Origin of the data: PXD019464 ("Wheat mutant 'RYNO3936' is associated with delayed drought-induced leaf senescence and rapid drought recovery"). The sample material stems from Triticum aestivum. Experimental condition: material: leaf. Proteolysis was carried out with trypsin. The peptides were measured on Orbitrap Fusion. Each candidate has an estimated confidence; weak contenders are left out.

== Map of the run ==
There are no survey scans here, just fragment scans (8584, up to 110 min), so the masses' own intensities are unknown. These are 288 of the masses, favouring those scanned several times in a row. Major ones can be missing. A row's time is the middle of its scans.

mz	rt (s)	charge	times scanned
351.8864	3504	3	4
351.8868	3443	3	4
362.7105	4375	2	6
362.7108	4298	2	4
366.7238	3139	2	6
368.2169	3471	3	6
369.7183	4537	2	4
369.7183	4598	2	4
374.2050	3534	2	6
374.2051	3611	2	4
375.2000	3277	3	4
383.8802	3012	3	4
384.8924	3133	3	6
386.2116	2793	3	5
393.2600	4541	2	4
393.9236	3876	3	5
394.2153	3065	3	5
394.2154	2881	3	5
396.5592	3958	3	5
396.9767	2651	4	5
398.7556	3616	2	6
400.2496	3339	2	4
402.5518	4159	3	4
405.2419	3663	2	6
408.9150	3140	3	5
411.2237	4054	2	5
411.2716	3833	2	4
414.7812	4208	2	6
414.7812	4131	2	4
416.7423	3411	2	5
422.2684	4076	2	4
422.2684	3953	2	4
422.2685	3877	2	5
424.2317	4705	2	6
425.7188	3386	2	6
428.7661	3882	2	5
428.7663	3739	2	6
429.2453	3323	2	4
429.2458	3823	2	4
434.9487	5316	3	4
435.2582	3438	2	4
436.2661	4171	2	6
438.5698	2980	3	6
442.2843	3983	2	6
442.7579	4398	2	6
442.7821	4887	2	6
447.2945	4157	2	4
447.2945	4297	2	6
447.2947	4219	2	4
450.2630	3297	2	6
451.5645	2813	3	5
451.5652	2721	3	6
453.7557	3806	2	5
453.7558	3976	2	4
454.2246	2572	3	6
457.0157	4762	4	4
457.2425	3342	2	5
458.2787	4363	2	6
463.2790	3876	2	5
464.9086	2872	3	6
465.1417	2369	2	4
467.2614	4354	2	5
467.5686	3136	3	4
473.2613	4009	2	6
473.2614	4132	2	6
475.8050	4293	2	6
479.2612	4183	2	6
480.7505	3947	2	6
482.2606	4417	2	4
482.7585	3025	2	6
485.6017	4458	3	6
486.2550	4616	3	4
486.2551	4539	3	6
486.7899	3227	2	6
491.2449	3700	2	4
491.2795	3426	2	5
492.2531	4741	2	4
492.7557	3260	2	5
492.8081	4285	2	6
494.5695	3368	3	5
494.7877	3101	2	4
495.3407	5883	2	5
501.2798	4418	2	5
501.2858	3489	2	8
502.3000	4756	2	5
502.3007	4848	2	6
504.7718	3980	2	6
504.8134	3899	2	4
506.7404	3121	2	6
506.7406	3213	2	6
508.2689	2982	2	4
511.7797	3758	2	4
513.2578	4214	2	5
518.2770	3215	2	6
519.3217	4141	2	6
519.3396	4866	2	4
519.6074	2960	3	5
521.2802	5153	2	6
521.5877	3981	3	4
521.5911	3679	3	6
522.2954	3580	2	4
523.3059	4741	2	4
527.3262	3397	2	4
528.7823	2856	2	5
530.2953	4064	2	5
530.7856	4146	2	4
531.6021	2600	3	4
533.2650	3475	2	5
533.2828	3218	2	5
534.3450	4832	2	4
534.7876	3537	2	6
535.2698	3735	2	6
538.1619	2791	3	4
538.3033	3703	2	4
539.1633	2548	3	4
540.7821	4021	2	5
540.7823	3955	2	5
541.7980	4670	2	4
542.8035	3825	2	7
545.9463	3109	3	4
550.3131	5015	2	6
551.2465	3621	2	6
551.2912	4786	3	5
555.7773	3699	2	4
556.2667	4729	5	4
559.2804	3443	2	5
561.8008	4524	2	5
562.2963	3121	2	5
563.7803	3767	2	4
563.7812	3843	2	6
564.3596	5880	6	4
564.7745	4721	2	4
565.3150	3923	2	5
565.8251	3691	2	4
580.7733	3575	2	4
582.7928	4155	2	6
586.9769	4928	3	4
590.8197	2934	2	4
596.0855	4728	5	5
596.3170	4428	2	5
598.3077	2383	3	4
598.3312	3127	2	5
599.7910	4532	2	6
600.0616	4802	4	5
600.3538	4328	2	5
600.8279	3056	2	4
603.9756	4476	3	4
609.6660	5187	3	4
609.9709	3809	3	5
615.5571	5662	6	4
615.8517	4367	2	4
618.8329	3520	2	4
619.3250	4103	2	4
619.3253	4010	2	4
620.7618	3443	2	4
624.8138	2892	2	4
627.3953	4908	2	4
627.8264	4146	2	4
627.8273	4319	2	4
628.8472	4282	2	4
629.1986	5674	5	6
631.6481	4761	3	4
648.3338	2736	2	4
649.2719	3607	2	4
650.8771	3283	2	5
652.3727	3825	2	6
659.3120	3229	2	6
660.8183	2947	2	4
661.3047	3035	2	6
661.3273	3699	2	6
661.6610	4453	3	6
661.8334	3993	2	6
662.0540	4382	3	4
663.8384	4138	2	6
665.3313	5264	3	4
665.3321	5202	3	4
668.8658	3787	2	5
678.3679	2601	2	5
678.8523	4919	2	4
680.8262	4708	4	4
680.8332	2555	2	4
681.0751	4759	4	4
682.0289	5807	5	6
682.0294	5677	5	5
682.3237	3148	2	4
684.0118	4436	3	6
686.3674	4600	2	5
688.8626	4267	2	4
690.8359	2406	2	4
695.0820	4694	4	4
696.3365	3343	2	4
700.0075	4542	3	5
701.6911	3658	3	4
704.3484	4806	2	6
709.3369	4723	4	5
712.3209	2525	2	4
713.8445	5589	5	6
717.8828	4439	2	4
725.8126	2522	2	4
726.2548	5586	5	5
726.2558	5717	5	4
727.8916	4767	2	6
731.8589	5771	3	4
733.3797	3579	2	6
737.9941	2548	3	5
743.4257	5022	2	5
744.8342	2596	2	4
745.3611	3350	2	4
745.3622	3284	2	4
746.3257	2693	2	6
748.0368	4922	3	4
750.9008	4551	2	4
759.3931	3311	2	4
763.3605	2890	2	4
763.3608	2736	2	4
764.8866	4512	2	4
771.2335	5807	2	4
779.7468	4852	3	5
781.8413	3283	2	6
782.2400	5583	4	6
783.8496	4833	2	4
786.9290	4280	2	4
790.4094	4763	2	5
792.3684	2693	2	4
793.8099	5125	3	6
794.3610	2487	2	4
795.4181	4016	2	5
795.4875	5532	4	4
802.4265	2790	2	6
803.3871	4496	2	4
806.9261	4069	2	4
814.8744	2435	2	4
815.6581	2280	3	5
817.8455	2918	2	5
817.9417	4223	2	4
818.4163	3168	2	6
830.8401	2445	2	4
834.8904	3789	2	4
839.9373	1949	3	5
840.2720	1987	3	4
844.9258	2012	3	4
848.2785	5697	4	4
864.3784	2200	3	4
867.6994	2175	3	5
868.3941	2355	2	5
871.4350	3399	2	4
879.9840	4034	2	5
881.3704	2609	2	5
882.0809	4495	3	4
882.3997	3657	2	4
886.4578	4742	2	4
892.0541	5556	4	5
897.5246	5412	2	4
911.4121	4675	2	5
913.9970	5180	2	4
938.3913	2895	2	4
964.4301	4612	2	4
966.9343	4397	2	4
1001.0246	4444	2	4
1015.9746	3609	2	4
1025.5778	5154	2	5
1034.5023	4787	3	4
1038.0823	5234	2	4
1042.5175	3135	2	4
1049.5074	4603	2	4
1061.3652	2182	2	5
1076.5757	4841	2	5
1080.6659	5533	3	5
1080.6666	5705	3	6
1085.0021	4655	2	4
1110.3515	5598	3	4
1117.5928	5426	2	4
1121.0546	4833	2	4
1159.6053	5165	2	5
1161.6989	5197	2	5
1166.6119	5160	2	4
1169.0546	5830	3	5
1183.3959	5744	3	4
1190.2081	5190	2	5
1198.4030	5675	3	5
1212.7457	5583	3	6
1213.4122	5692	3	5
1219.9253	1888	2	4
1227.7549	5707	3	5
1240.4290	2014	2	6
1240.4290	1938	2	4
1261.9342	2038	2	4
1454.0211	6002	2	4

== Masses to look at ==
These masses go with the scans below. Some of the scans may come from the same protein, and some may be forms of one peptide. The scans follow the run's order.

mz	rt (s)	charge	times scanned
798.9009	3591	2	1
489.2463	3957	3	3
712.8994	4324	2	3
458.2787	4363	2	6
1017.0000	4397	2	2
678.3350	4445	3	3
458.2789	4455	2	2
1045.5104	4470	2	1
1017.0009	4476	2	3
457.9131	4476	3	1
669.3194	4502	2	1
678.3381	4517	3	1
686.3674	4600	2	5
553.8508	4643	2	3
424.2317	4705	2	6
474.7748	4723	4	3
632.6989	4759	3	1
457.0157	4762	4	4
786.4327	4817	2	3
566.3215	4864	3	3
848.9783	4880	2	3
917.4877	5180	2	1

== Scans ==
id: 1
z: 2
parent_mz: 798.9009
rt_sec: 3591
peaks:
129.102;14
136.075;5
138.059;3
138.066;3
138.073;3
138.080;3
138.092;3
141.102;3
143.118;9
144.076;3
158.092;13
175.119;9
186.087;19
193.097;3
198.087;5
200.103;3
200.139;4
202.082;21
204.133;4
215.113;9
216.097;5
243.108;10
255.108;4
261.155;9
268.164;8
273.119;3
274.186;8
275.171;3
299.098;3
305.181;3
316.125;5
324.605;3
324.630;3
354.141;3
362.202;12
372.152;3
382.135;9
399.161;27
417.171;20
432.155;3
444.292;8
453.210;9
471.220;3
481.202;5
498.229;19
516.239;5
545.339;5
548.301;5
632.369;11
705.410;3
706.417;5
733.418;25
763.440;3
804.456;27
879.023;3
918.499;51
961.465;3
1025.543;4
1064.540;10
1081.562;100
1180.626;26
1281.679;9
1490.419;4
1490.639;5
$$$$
Candidate: SNNTVYNATSTGIVR, near certain
Explained peaks: immonium Y at 136.08; y1-NH3+ at 158.09; y1+ at 175.12; internal NA at 186.09; internal NT-H2O at 198.09; b2+ at 202.08; internal NT at 216.10; y2+ at 274.19; b3-NH3+ at 299.10; b3+ at 316.13; b4-H2O+ at 399.16; b4+ at 417.17; y4+ at 444.29; b5-H2O+ at 498.23; b5+ at 516.24; y5+ at 545.34; y6+ at 632.37; y7+ at 733.42; y8+ at 804.46; y9+ at 918.50; y10-NH3+ at 1064.54; y10+ at 1081.56; y11+ at 1180.63; y12+ at 1281.68

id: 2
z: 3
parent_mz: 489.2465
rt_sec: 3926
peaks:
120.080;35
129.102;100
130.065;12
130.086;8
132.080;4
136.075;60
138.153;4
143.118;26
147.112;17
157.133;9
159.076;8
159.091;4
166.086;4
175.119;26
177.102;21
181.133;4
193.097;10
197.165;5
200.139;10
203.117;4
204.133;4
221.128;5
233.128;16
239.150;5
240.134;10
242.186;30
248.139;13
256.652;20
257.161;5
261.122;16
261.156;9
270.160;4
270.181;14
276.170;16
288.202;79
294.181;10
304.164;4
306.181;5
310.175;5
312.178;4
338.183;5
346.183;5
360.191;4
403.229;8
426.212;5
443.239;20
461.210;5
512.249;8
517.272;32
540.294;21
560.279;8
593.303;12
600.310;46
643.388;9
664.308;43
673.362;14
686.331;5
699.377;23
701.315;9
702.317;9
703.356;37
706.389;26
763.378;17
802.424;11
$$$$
Candidate: KQWPYVM(+15.99)NDLR, near certain
Explained peaks: b2-H2O++ at 120.08; immonium Y at 136.08; immonium W at 159.09; y1+ at 175.12; internal PY-CO at 233.13; b2-H2O+ at 239.15; b2-NH3+ at 240.13; b2+ at 257.16; internal PY at 261.12; y2+ at 288.20; internal PYV at 360.19; y3+ at 403.23; b3-NH3+ at 426.21; b3+ at 443.24; y8++ at 512.25; y4+ at 517.27; b4+ at 540.29; y5-CH4SO+ at 600.31; y5+ at 664.31; b5-NH3+ at 686.33; y6-CH4SO+ at 699.38; b5+ at 703.36; y6+ at 763.38; b6+ at 802.42

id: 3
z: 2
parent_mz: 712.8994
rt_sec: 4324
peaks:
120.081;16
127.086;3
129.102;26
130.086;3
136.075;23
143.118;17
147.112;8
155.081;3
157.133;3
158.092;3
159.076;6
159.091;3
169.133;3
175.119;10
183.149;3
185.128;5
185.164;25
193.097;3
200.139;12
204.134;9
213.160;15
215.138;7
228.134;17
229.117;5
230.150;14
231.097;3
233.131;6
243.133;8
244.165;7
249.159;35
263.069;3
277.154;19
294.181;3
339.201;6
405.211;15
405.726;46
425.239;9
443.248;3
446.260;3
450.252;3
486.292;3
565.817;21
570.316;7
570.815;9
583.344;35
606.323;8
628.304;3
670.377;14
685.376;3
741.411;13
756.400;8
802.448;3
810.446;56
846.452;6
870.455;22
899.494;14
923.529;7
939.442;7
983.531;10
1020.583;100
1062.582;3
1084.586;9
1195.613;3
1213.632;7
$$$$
Candidate: YLQPLPPAEAAVR, likely
Explained peaks: immonium Y at 136.08; y1-NH3+ at 158.09; y1+ at 175.12; a2+ at 249.16; b2+ at 277.15; internal LQP at 339.20; b3+ at 405.21; y8++ at 405.73; y11-H2O++ at 565.82; y8+ at 810.45; y9+ at 923.53; y10+ at 1020.58

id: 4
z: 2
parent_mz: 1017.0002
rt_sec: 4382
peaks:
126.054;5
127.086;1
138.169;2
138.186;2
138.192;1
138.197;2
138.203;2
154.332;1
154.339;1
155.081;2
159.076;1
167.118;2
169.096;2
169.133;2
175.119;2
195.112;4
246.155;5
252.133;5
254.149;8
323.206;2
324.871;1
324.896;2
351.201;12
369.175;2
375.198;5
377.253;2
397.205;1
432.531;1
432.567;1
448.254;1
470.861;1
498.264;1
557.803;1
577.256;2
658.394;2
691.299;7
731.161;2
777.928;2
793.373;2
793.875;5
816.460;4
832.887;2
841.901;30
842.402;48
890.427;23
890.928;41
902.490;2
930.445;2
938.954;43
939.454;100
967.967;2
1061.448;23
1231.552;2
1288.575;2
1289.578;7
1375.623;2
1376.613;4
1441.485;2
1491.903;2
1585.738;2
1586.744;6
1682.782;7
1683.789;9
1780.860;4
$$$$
Candidate: VGPPPPLSGGLPGTDNSDEAR, near certain
Explained peaks: y1+ at 175.12; y2+ at 246.16; internal GPP at 252.13; b3+ at 254.15; a4+ at 323.21; b4+ at 351.20; y3+ at 375.20; b5+ at 448.25; y5+ at 577.26; b7+ at 658.39; y6+ at 691.30; y16++ at 793.37; y17++ at 841.90; y17++ iso1 at 842.40; y18++ at 890.43; y18++ iso1 at 890.93; y19-NH3++ at 930.45; y19++ at 938.95; y10+ at 1061.45; y12+ at 1231.55; y13+ at 1288.58; y16+ at 1585.74; y17+ at 1682.78; y17+ iso1 at 1683.79

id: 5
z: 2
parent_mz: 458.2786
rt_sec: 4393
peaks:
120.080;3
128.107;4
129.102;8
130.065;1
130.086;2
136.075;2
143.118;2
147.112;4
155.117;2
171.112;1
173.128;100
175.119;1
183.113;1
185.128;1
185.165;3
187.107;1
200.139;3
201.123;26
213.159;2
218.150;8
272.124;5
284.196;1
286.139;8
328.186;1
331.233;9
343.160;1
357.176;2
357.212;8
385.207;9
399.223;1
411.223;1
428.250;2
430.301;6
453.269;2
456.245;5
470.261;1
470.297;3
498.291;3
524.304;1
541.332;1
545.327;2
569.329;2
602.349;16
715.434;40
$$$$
Candidate: TVLGDVLAK, near certain
Explained peaks: y1-H2O+ at 129.10; y1-NH3+ at 130.09; internal LG-CO at 143.12; y1+ at 147.11; internal LG at 171.11; a2+ at 173.13; b2-H2O+ at 183.11; internal LA at 185.13; internal VL-CO at 185.17; y2-H2O+ at 200.14; b2+ at 201.12; internal VL at 213.16; y2+ at 218.15; internal GDV at 272.12; internal VLA at 284.20; internal LGD at 286.14; internal DVL at 328.19; y3+ at 331.23; internal VLGD at 385.21; internal DVLA at 399.22; y4+ at 430.30; y5+ at 545.33; y6+ at 602.35; y7+ at 715.43

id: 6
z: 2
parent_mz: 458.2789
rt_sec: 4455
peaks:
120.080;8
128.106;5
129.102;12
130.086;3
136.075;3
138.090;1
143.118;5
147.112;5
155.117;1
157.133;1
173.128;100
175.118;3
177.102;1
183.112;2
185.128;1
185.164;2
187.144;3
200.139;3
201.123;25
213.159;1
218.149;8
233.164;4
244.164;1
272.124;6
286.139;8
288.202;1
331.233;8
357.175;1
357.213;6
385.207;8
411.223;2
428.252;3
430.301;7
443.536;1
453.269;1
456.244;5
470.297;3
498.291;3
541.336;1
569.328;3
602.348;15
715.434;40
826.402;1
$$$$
Same precursor as scan 5. Recurring here: scan 5's b2+, y1+, y2+, y3+, y4+, y6+ and y7+.
Candidate: TVLGDVLAK, near certain
Explained peaks: y1-H2O+ at 129.10; y1-NH3+ at 130.09; y1+ at 147.11; internal LA-CO at 157.13; a2+ at 173.13; b2-H2O+ at 183.11; internal LA at 185.13; internal VL-CO at 185.16; y2-H2O+ at 200.14; b2+ at 201.12; internal VL at 213.16; y2+ at 218.15; internal GDV at 272.12; internal LGD at 286.14; y3+ at 331.23; internal VLGD at 385.21; y4+ at 430.30; y6+ at 602.35; y7+ at 715.43

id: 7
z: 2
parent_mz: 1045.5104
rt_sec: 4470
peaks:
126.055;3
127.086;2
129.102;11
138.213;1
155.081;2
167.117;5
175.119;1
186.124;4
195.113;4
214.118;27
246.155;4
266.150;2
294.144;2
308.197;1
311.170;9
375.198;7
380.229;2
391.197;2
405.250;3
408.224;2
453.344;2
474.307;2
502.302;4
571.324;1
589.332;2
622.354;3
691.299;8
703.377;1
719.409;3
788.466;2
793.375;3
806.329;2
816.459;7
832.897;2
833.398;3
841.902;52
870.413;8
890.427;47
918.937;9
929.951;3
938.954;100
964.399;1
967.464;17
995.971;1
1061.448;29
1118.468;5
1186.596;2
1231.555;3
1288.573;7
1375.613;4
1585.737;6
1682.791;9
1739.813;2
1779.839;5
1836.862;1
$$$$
Relative to scan 4, the neutral mass is about 57.02 Da heavier. Recurring here: that scan's y12+, y13+, y16+, y16++, y17+, y17++, y18++ and y19++. Shifted by that mass: scan 4's b3+ to 311.17, b4+ to 408.22.
Candidate: (+57.02)-VGPPPPLSGGLPGTDNSDEAR, likely
Explained peaks: internal GP-CO at 127.09; a1+ at 129.10; internal GP at 155.08; internal PP-CO at 167.12; y1+ at 175.12; a2+ at 186.12; internal PP at 195.11; b2+ at 214.12; y2+ at 246.16; internal PPL at 308.20; b3+ at 311.17; y3+ at 375.20; a4+ at 380.23; internal PPPL at 405.25; b4+ at 408.22; internal PPPPL at 502.30; internal PPPPLS at 589.33; y6+ at 691.30; y16++ at 793.38; y7+ at 806.33; y17-H2O++ at 832.90; y17-H2O++ iso1 at 833.40; y17++ at 841.90; y18++ at 890.43; y19-H2O++ at 929.95; y19++ at 938.95; y9+ at 964.40; y20++ at 967.46; y10+ at 1061.45; y12+ at 1231.56; y13+ at 1288.57; y14+ at 1375.61; y16+ at 1585.74; y17+ at 1682.79; y18+ at 1779.84

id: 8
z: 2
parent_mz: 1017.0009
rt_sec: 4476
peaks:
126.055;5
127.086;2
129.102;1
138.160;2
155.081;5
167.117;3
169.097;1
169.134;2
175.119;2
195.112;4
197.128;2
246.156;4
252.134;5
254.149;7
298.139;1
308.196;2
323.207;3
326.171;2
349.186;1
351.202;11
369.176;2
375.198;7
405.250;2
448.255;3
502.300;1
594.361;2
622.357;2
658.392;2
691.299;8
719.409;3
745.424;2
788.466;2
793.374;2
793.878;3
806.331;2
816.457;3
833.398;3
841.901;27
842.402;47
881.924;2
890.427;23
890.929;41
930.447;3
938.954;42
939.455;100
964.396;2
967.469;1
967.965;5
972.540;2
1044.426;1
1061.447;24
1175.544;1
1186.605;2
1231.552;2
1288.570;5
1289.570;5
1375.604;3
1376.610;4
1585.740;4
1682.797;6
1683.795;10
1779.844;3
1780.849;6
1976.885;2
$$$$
Same precursor as scan 4, but 2 min later. Shared peaks include scan 4's y12+, y13+, y16+, y16++, y17+, y17++, y18++ and y19++.
Candidate: VGPPPPLSGGLPGTDNSDEAR, near certain
Explained peaks: internal GP-CO at 127.09; a2+ at 129.10; internal GP at 155.08; internal PP-CO at 167.12; y1+ at 175.12; internal PP at 195.11; y2+ at 246.16; internal GPP at 252.13; b3+ at 254.15; internal PPL at 308.20; a4+ at 323.21; internal GPPP at 349.19; b4+ at 351.20; y3+ at 375.20; internal PPPL at 405.25; b5+ at 448.26; internal PPPPL at 502.30; b7+ at 658.39; y6+ at 691.30; b8+ at 745.42; y16++ at 793.37; y16++ iso1 at 793.88; y7+ at 806.33; y17++ at 841.90; y17++ iso1 at 842.40; y18++ at 890.43; y18++ iso1 at 890.93; y19-NH3++ at 930.45; y19++ at 938.95; y9+ at 964.40; y20++ at 967.47; y10-NH3+ at 1044.43; y10+ at 1061.45; y12+ at 1231.55; y13+ at 1288.57; y13+ iso1 at 1289.57; y14+ at 1375.60; y14+ iso1 at 1376.61; y16+ at 1585.74; y17+ at 1682.80; y17+ iso1 at 1683.80; y18+ at 1779.84; y18+ iso1 at 1780.85

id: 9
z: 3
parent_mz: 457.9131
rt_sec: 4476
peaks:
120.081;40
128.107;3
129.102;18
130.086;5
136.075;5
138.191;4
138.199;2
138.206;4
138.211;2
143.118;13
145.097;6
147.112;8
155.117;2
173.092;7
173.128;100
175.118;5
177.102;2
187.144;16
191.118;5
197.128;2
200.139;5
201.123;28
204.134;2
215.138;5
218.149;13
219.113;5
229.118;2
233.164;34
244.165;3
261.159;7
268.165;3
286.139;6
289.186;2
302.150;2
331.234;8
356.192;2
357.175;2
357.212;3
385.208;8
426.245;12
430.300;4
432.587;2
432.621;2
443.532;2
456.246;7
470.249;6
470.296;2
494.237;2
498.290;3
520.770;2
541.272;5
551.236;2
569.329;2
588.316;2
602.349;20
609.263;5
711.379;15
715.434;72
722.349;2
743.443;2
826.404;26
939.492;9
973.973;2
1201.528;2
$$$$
Candidate: LFATLDGLDHAAK, near certain
Explained peaks: immonium F at 120.08; y1-H2O+ at 129.10; y1-NH3+ at 130.09; y3++ at 145.10; y1+ at 147.11; y2-H2O+ at 200.14; y2-NH3+ at 201.12; y2+ at 218.15; a2+ at 233.16; b2+ at 261.16; internal LDG at 286.14; y3+ at 289.19; y7++ at 356.19; y4+ at 426.25; y9++ at 470.25; y10++ at 520.77; y5+ at 541.27; y7+ at 711.38; y8+ at 826.40; y9+ at 939.49
Apparently also in the isolation window: TVLGDVLAK, 2+, precursor 458.28. Ions: y3+ at 331.23; y4+ at 430.30; y6+ at 602.35; y7+ at 715.43

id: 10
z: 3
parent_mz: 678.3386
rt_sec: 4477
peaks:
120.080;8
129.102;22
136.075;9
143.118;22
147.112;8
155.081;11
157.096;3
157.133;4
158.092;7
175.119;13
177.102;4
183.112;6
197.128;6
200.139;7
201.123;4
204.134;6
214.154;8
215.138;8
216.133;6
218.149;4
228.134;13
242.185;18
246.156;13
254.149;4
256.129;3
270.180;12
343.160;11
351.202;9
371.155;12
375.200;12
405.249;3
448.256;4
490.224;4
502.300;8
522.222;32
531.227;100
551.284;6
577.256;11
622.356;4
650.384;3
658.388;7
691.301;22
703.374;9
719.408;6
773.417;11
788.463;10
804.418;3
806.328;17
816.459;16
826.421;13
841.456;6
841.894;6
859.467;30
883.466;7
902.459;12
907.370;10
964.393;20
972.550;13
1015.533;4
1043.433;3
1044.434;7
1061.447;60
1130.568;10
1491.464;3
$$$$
The same neutral mass as scan 8, at another charge and at about the same time. Shared peaks include scan 8's y1+, y2+, y3+, y6+, y7+, y9+, y10+ and y17++.
Candidate: VGPPPPLSGGLPGTDNSDEAR, near certain
Explained peaks: a2+ at 129.10; internal GP at 155.08; b2+ at 157.10; y1-NH3+ at 158.09; y1+ at 175.12; internal LS-H2O at 183.11; internal LS at 201.12; internal GGL at 228.13; y2+ at 246.16; b3+ at 254.15; internal PGT at 256.13; b4+ at 351.20; internal PGTD at 371.16; y3+ at 375.20; internal PPPL at 405.25; b5+ at 448.26; y4+ at 490.22; internal PPPPL at 502.30; y10-H2O++ at 522.22; y10++ at 531.23; y5+ at 577.26; b7+ at 658.39; y6+ at 691.30; y7+ at 806.33; b10-H2O+ at 841.46; y17++ at 841.89; b10+ at 859.47; y8+ at 907.37; y9+ at 964.39; b11+ at 972.55; y10-H2O+ at 1043.43; y10+ at 1061.45

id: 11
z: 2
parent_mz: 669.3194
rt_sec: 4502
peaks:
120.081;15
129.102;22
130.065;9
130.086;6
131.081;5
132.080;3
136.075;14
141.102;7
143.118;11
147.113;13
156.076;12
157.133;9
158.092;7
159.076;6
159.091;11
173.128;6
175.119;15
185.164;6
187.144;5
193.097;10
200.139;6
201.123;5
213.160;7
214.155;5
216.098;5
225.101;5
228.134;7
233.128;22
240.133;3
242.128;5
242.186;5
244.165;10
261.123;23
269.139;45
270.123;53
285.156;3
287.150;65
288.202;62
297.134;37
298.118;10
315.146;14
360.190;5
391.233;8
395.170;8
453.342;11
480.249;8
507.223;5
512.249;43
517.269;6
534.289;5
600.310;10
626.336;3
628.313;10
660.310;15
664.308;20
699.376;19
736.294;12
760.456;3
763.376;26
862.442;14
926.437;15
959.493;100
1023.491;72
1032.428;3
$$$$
Against scan 2, the neutral mass is about 128.09 Da lighter. Recurring here: that scan's y1+, y2+, y4+, y5+, y6+ and y8++. Moved by the same mass: scan 2's b3+ to 315.15 (b2+ here).
Candidate: QWPYVM(+15.99)NDLR, near certain
Explained peaks: immonium Y at 136.08; y1-NH3+ at 158.09; immonium W at 159.09; y1+ at 175.12; internal PY-CO at 233.13; internal PY at 261.12; a2+ at 287.15; y2+ at 288.20; b2-H2O+ at 297.13; b2-NH3+ at 298.12; b2+ at 315.15; internal PYV at 360.19; b3-NH3+ at 395.17; y8-CH4SO++ at 480.25; internal PYVM(+15.99) at 507.22; y8++ at 512.25; y4+ at 517.27; y5-CH4SO+ at 600.31; parent-H2O++ at 660.31; y5+ at 664.31; y6-CH4SO+ at 699.38; internal PYVM(+15.99)ND at 736.29; y6+ at 763.38; y7-CH4SO+ at 862.44; y7+ at 926.44; y8-CH4SO+ at 959.49; y8+ at 1023.49; b8-H2O+ at 1032.43

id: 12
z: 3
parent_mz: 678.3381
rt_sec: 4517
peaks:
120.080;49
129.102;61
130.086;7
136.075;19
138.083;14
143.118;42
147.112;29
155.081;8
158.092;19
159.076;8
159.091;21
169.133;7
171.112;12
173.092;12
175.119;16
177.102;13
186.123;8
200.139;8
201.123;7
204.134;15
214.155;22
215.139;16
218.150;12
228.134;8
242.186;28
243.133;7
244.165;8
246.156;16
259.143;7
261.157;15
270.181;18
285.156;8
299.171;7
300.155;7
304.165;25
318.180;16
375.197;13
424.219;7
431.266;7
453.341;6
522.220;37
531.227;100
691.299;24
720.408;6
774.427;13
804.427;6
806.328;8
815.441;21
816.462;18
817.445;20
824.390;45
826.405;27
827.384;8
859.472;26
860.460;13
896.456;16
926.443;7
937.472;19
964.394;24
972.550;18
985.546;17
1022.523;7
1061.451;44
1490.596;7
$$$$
The same precursor as scan 10. Recurring here: that scan's y1+, y2+, y3+, y6+, y7+, y9+, y10+ and y10++.
Candidate: VGPPPPLSGGLPGTDNSDEAR, very likely
Explained peaks: a2+ at 129.10; y1-NH3+ at 158.09; y1+ at 175.12; internal GGL at 228.13; y2+ at 246.16; y3+ at 375.20; y10-H2O++ at 522.22; y10++ at 531.23; y6+ at 691.30; y7+ at 806.33; b10+ at 859.47; y9+ at 964.39; b11+ at 972.55; y10+ at 1061.45

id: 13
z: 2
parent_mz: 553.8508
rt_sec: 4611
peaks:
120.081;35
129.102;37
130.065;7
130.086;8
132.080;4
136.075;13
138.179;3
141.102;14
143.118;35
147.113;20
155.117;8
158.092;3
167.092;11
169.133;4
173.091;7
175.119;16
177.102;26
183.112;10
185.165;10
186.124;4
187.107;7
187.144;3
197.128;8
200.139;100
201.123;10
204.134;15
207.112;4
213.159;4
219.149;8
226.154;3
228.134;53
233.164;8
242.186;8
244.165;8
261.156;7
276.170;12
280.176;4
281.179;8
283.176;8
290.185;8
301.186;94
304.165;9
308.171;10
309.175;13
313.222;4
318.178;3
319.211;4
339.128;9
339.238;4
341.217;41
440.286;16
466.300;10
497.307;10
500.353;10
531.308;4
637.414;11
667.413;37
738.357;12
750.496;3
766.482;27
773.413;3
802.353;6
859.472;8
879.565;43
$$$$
Candidate: NILVIGPVPGK, near certain
Explained peaks: y1-H2O+ at 129.10; y1-NH3+ at 130.09; y1+ at 147.11; internal PV-CO at 169.13; internal LV-CO at 185.17; y2-H2O+ at 186.12; y2-NH3+ at 187.11; internal PV at 197.13; a2+ at 200.14; y2+ at 204.13; internal LV at 213.16; b2+ at 228.13; y3-H2O+ at 283.18; y3+ at 301.19; a3+ at 313.22; b3+ at 341.22; b4+ at 440.29; y5+ at 497.31; y7+ at 667.41; y8+ at 766.48; y9+ at 879.57

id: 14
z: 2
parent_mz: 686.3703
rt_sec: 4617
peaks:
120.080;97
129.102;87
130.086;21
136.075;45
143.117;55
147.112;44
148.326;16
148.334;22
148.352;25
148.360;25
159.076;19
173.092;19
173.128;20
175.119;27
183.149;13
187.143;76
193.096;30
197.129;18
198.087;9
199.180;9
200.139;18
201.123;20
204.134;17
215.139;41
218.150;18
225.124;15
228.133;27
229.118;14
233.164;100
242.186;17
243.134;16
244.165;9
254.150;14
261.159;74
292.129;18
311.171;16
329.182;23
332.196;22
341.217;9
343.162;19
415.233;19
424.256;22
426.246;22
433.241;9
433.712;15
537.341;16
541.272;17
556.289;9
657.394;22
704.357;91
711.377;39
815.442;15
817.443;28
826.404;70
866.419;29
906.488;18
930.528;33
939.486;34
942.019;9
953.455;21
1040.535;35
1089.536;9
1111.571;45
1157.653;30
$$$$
Same neutral mass as scan 9, at another charge, but 2 min later. Recurring here: that scan's b2+, y1+, y2+, y4+, y5+, y7+, y8+ and y9+.
Candidate: LFATLDGLDHAAK, near certain
Explained peaks: immonium F at 120.08; y1-H2O+ at 129.10; y1-NH3+ at 130.09; y1+ at 147.11; y2-H2O+ at 200.14; y2-NH3+ at 201.12; y2+ at 218.15; a2+ at 233.16; b2+ at 261.16; b3+ at 332.20; b4-H2O+ at 415.23; y4+ at 426.25; b4+ at 433.24; y5+ at 541.27; y11++ at 556.29; y7+ at 711.38; y8+ at 826.40; y9+ at 939.49; y10+ at 1040.54; y11+ at 1111.57

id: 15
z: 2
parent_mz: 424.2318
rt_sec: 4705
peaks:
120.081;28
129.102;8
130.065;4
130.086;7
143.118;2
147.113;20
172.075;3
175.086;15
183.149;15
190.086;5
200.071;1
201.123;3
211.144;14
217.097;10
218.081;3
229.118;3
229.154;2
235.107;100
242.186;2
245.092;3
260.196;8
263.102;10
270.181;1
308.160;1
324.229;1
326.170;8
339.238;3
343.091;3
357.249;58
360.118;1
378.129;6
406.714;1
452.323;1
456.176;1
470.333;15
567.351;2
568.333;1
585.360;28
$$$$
Candidate: DFDLPLK, near certain
Explained peaks: immonium F at 120.08; y1-H2O+ at 129.10; y1-NH3+ at 130.09; y1+ at 147.11; internal LP-CO at 183.15; internal DL-CO at 201.12; internal LP at 211.14; internal DL at 229.12; a2+ at 235.11; y2-H2O+ at 242.19; b2-H2O+ at 245.09; y2+ at 260.20; b2+ at 263.10; internal LPL at 324.23; internal DLP at 326.17; y3-H2O+ at 339.24; y3+ at 357.25; b3-H2O+ at 360.12; b3+ at 378.13; y4-H2O+ at 452.32; y4+ at 470.33; y5-H2O+ at 567.35; y5-NH3+ at 568.33; y5+ at 585.36

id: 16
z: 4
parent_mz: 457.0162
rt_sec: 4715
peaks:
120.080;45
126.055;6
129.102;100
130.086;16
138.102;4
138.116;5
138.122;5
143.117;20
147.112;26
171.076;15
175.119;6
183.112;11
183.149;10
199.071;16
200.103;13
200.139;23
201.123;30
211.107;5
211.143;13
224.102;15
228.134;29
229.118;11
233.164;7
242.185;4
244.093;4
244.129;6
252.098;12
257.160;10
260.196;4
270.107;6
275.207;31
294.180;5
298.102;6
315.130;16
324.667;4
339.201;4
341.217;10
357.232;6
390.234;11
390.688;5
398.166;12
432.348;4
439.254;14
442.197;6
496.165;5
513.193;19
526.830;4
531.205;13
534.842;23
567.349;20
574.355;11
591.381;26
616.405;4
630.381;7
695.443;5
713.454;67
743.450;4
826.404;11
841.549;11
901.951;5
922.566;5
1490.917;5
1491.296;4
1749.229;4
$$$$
Candidate: ESAQDILNLKPLIDKK, near certain
Explained peaks: y1-H2O+ at 129.10; y1-NH3+ at 130.09; y1+ at 147.11; b2-H2O+ at 199.07; b3-H2O+ at 270.11; y2+ at 275.21; internal AQD at 315.13; internal ILN at 341.22; y6++ at 357.23; y3+ at 390.23; b4-H2O+ at 398.17; internal PLID at 439.25; b5-H2O+ at 513.19; b5+ at 531.21; y9++ at 534.84; internal PLIDK at 567.35; y10++ at 591.38; y5+ at 616.41; y6-H2O+ at 695.44; y6+ at 713.45; y7+ at 841.55

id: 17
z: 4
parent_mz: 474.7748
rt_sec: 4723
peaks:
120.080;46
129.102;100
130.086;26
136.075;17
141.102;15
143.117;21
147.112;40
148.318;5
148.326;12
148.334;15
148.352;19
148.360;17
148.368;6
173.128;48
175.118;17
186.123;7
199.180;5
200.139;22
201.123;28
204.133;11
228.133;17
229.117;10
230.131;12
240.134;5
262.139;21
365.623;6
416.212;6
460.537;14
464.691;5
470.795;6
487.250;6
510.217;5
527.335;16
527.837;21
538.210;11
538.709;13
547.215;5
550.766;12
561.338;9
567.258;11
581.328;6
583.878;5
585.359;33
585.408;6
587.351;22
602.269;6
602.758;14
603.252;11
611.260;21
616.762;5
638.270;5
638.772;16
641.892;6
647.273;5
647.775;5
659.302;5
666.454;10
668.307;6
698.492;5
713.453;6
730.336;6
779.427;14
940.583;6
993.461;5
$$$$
Candidate: AKESAQDILNLKPLIDK, near certain
Explained peaks: y1-H2O+ at 129.10; y1-NH3+ at 130.09; y1+ at 147.11; b2+ at 200.14; y2+ at 262.14; b4+ at 416.21; y8++ at 470.80; b5+ at 487.25; y9++ at 527.34; y9++ iso1 at 527.84; y10++ at 583.88; y5+ at 585.36; y6+ at 713.45; b7+ at 730.34; y8+ at 940.58

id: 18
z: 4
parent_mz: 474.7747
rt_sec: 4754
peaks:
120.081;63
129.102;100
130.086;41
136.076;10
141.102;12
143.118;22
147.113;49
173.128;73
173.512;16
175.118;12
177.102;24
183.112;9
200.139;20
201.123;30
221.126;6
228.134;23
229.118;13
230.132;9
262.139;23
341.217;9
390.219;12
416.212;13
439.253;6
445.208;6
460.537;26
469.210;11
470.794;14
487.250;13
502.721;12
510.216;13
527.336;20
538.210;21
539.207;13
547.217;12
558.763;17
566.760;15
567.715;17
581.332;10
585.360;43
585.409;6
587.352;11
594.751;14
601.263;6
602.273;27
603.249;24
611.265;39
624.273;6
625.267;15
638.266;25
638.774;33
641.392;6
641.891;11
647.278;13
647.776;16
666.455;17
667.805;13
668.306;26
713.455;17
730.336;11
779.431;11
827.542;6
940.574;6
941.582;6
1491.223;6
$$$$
The same precursor as scan 17. Shared peaks include that scan's b7+, y1+, y2+, y5+, y6+, y8+, y8++ and y9++.
Candidate: AKESAQDILNLKPLIDK, near certain
Explained peaks: y1-H2O+ at 129.10; y1-NH3+ at 130.09; y1+ at 147.11; b2-NH3+ at 183.11; b2+ at 200.14; y2+ at 262.14; internal ILN at 341.22; b4+ at 416.21; internal PLID at 439.25; y8++ at 470.79; b5+ at 487.25; y9++ at 527.34; y5+ at 585.36; y11++ at 641.39; y6+ at 713.46; b7+ at 730.34; y8+ at 940.57; y8+ iso1 at 941.58

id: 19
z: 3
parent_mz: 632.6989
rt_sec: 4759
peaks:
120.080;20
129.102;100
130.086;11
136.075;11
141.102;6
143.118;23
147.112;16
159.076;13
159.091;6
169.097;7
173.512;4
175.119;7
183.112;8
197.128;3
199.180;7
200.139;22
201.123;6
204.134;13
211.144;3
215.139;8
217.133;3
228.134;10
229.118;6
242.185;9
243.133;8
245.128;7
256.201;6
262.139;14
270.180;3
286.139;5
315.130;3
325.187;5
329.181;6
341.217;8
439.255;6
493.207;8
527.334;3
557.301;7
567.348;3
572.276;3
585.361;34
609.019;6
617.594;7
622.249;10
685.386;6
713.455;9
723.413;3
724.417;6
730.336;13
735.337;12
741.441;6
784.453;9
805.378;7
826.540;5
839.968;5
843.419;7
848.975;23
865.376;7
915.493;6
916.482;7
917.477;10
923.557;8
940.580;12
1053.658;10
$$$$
The same neutral mass as scan 17, at another charge. Shared peaks include that scan's b2+, b7+, y1+, y2+, y5+, y6+, y8+ and y9++.
Candidate: AKESAQDILNLKPLIDK, near certain
Explained peaks: y1-H2O+ at 129.10; y1-NH3+ at 130.09; y1+ at 147.11; b2-NH3+ at 183.11; b2+ at 200.14; y2+ at 262.14; internal AQD at 315.13; b3+ at 329.18; internal ILN at 341.22; internal PLID at 439.26; y9++ at 527.33; y5-H2O+ at 567.35; y5+ at 585.36; y16+++ at 609.02; y6+ at 713.46; b7+ at 730.34; y14++ at 784.45; y7+ at 826.54; y15-H2O++ at 839.97; b8+ at 843.42; y15++ at 848.98; y8-NH3+ at 923.56; y8+ at 940.58; y9+ at 1053.66

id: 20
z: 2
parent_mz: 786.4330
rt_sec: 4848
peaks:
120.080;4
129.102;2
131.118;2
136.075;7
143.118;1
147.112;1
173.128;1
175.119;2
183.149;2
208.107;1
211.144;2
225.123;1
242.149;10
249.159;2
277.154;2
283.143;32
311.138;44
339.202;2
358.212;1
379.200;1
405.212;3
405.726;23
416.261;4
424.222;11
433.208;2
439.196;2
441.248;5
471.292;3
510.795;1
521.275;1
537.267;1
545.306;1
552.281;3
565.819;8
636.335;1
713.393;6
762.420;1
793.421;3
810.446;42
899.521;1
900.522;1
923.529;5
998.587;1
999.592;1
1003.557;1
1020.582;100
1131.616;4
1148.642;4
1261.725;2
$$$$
Candidate: FYLQPLPPAEAAVR, near certain
Explained peaks: immonium F at 120.08; immonium Y at 136.08; y1+ at 175.12; internal PL-CO at 183.15; internal PL at 211.14; internal LQ at 242.15; internal YL-CO at 249.16; internal YL at 277.15; a2+ at 283.14; b2+ at 311.14; internal LQP at 339.20; internal YLQ at 405.21; y8++ at 405.73; y4+ at 416.26; b3+ at 424.22; y10++ at 510.80; internal PPAEAA at 537.27; y5+ at 545.31; b4+ at 552.28; y11-H2O++ at 565.82; y7+ at 713.39; b6+ at 762.42; y8-NH3+ at 793.42; y8+ at 810.45; y9+ at 923.53; y10-NH3+ at 1003.56; y10+ at 1020.58; y11-NH3+ at 1131.62; y11+ at 1148.64; y12+ at 1261.73

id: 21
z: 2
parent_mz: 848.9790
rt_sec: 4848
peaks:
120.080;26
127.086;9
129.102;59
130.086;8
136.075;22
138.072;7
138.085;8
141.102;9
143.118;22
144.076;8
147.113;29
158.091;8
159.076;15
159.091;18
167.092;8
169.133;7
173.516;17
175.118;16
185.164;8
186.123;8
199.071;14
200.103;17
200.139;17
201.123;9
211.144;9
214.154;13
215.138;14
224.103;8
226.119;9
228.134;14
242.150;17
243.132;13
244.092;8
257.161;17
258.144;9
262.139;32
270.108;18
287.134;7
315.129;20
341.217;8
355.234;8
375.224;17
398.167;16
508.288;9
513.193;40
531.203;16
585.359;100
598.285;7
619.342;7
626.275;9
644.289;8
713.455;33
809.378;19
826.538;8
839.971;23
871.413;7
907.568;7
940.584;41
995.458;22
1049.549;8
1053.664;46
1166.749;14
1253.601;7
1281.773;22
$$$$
Compared with scan 16, the neutral mass is about 128.09 Da lighter. Shared peaks include that scan's b5+ and y1+. Shifted by that mass: scan 16's y3+ to 262.14 (y2+ here), y6+ to 585.36 (y5+ here), y7+ to 713.46 (y6+ here).
Candidate: ESAQDILNLKPLIDK, near certain
Explained peaks: y1-H2O+ at 129.10; y1-NH3+ at 130.09; y1+ at 147.11; internal SA at 159.08; b2-H2O+ at 199.07; internal AQ at 200.10; internal LN-CO at 200.14; internal PL at 211.14; internal LN at 228.13; internal QD at 244.09; y2+ at 262.14; b3-H2O+ at 270.11; internal SAQ at 287.13; internal AQD at 315.13; internal ILN at 341.22; y3+ at 375.22; b4-H2O+ at 398.17; b5-H2O+ at 513.19; b5+ at 531.20; y5+ at 585.36; b6-H2O+ at 626.28; b6+ at 644.29; y6+ at 713.46; y7+ at 826.54; parent-H2O++ at 839.97; b8+ at 871.41; y8+ at 940.58; y9+ at 1053.66; y10+ at 1166.75; y11+ at 1281.77

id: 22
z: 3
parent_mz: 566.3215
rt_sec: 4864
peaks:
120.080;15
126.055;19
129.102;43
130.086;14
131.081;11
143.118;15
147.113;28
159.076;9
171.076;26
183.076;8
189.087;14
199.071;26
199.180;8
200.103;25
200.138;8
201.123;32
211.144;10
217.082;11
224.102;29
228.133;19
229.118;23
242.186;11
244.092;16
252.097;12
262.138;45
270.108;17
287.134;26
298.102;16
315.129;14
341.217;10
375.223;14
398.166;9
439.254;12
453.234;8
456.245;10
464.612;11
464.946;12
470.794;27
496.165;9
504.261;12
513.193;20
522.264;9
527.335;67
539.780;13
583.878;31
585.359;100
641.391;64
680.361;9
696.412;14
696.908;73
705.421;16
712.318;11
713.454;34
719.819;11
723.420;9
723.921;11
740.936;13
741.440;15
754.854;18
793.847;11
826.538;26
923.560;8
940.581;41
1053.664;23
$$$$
Same neutral mass as scan 21, at another charge and at about the same time. Recurring here: scan 21's y1+, y2+, y3+, y5+, y6+, y7+, y8+ and y9+.
Candidate: ESAQDILNLKPLIDK, near certain
Explained peaks: y1-H2O+ at 129.10; y1-NH3+ at 130.09; internal SA-CO at 131.08; y1+ at 147.11; internal SA at 159.08; a2+ at 189.09; b2-H2O+ at 199.07; internal AQ at 200.10; internal LN-CO at 200.14; internal DI-CO at 201.12; internal PL at 211.14; b2+ at 217.08; internal LN at 228.13; internal DI at 229.12; internal LK at 242.19; internal QD at 244.09; y2+ at 262.14; b3-H2O+ at 270.11; internal SAQ at 287.13; internal AQD at 315.13; internal ILN at 341.22; y3+ at 375.22; b4-H2O+ at 398.17; internal PLID at 439.25; internal DILN at 456.25; y8++ at 470.79; b5-H2O+ at 513.19; y9++ at 527.34; y10++ at 583.88; y5+ at 585.36; y11++ at 641.39; y12-H2O++ at 696.41; y12-NH3++ at 696.91; y12++ at 705.42; y6+ at 713.45; y13++ at 740.94; y13++ iso1 at 741.44; y7+ at 826.54; y8-NH3+ at 923.56; y8+ at 940.58; y9+ at 1053.66

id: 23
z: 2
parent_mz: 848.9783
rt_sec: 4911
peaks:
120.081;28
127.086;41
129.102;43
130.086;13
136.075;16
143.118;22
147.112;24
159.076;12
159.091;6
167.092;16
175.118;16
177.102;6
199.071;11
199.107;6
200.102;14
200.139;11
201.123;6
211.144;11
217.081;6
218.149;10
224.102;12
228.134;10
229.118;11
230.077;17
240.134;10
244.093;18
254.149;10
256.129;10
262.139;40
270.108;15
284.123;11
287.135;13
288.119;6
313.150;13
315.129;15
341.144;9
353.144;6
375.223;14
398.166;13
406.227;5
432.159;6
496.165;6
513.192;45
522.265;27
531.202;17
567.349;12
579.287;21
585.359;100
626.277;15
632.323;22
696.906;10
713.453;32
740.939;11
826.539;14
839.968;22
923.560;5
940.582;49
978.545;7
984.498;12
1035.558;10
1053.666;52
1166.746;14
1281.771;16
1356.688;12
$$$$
Same neutral mass as scan 22, at another charge. Shared peaks include scan 22's y2+, y3+, y5+, y6+, y7+, y8+, y9+ and y13++.
Candidate: ESAQDILNLKPLIDK, near certain
Explained peaks: y1-H2O+ at 129.10; y1-NH3+ at 130.09; y1+ at 147.11; internal SA at 159.08; b2-H2O+ at 199.07; internal AQ at 200.10; internal LN-CO at 200.14; internal DI-CO at 201.12; internal PL at 211.14; b2+ at 217.08; internal LN at 228.13; internal DI at 229.12; internal QD at 244.09; y2+ at 262.14; b3-H2O+ at 270.11; internal SAQ at 287.14; b3+ at 288.12; internal AQD at 315.13; y3+ at 375.22; b4-H2O+ at 398.17; b5-H2O+ at 513.19; b5+ at 531.20; y5-H2O+ at 567.35; y5+ at 585.36; b6-H2O+ at 626.28; y12-NH3++ at 696.91; y6+ at 713.45; y13++ at 740.94; y7+ at 826.54; parent-H2O++ at 839.97; y8-NH3+ at 923.56; y8+ at 940.58; b9+ at 984.50; y9+ at 1053.67; y10+ at 1166.75; y11+ at 1281.77

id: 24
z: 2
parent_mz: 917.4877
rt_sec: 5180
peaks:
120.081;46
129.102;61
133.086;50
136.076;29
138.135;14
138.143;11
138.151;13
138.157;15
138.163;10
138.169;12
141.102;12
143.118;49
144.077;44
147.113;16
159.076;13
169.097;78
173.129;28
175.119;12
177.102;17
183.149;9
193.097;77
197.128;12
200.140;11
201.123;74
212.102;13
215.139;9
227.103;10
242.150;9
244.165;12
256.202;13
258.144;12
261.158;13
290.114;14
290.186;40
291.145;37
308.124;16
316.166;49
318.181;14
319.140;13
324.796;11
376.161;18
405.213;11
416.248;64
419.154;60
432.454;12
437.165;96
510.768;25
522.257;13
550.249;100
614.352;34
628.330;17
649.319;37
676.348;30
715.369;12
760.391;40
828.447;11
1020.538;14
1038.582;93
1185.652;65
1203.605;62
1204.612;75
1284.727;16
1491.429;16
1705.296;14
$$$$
Candidate: (+57.02)-YSEIVFPILSPDPATK, likely
Explained peaks: immonium F at 120.08; y1-H2O+ at 129.10; immonium Y at 136.08; y1+ at 147.11; a1+ at 193.10; b2-H2O+ at 290.11; b2+ at 308.12; y4+ at 416.25; b3-H2O+ at 419.15; b3+ at 437.17; a4+ at 522.26; b4+ at 550.25; y6+ at 628.33; b5+ at 649.32; y7+ at 715.37; y8+ at 828.45; y10+ at 1038.58; y11+ at 1185.65; y12+ at 1284.73

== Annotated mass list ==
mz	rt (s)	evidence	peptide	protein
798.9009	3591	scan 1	SNNTVYNATSTGIVR	petA
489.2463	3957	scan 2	KQWPYVM(+15.99)NDLR	Oxygen-evolving enhancer protein 3, chloroplastic (A0A9R1JFA6)
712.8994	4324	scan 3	YLQPLPPAEAAVR (uncertain)	Oxygen-evolving enhancer protein 3, chloroplastic (A0A9R1JFA6), if the peptide is right
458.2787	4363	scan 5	TVLGDVLAK	Oxygen-evolving enhancer protein 3, chloroplastic (A0A9R1JFA6)
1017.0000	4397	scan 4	VGPPPPLSGGLPGTDNSDEAR	Oxygen-evolving enhancer protein 3, chloroplastic (A0A9R1JFA6)
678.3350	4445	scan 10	VGPPPPLSGGLPGTDNSDEAR	Oxygen-evolving enhancer protein 3, chloroplastic (A0A9R1JFA6)
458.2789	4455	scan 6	TVLGDVLAK	Oxygen-evolving enhancer protein 3, chloroplastic (A0A9R1JFA6)
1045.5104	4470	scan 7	(+57.02)-VGPPPPLSGGLPGTDNSDEAR (uncertain)	Oxygen-evolving enhancer protein 3, chloroplastic (A0A9R1JFA6), if the peptide is right
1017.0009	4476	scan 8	VGPPPPLSGGLPGTDNSDEAR	Oxygen-evolving enhancer protein 3, chloroplastic (A0A9R1JFA6)
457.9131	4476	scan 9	LFATLDGLDHAAK	Oxygen-evolving enhancer protein 3, chloroplastic (A0A9R1JFA6)
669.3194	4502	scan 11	QWPYVM(+15.99)NDLR	Oxygen-evolving enhancer protein 3, chloroplastic (A0A9R1JFA6)
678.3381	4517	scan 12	VGPPPPLSGGLPGTDNSDEAR	Oxygen-evolving enhancer protein 3, chloroplastic (A0A9R1JFA6)
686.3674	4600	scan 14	LFATLDGLDHAAK	Oxygen-evolving enhancer protein 3, chloroplastic (A0A9R1JFA6)
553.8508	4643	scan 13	NILVIGPVPGK	petA
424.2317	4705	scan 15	DFDLPLK	Oxygen-evolving enhancer protein 3, chloroplastic (A0A9R1JFA6)
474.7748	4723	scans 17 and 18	AKESAQDILNLKPLIDK	Oxygen-evolving enhancer protein 3, chloroplastic (A0A9R1JFA6)
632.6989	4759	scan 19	AKESAQDILNLKPLIDK	Oxygen-evolving enhancer protein 3, chloroplastic (A0A9R1JFA6)
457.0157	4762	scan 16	ESAQDILNLKPLIDKK	Oxygen-evolving enhancer protein 3, chloroplastic (A0A9R1JFA6)
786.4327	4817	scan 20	FYLQPLPPAEAAVR	Oxygen-evolving enhancer protein 3, chloroplastic (A0A9R1JFA6)
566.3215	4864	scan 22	ESAQDILNLKPLIDK	Oxygen-evolving enhancer protein 3, chloroplastic (A0A9R1JFA6)
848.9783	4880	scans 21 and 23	ESAQDILNLKPLIDK	Oxygen-evolving enhancer protein 3, chloroplastic (A0A9R1JFA6)
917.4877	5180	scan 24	(+57.02)-YSEIVFPILSPDPATK (uncertain)	petA, if the peptide is right

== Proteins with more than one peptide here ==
- Scans 1 and 13: 2 peptides of Cytochrome f (petA, P05151). These scans cover residues 146-156 and 201-215 of its 320 residues. Scan 24 may belong here too.
- Scans 2, 4, 5, 6, 8, 9, 10, 11, 12, 14, 15, 16, 17, 18, 19, 20, 21, 22 and 23: 10 peptides of Oxygen-evolving enhancer protein 3, chloroplastic (CAMPLR22A2D_LOCUS2058, A0A9R1JFA6). These scans cover residues 72-99, 102-143, 176-188 and 204-212 of its 214 residues. Scans 3 and 7 may belong here too.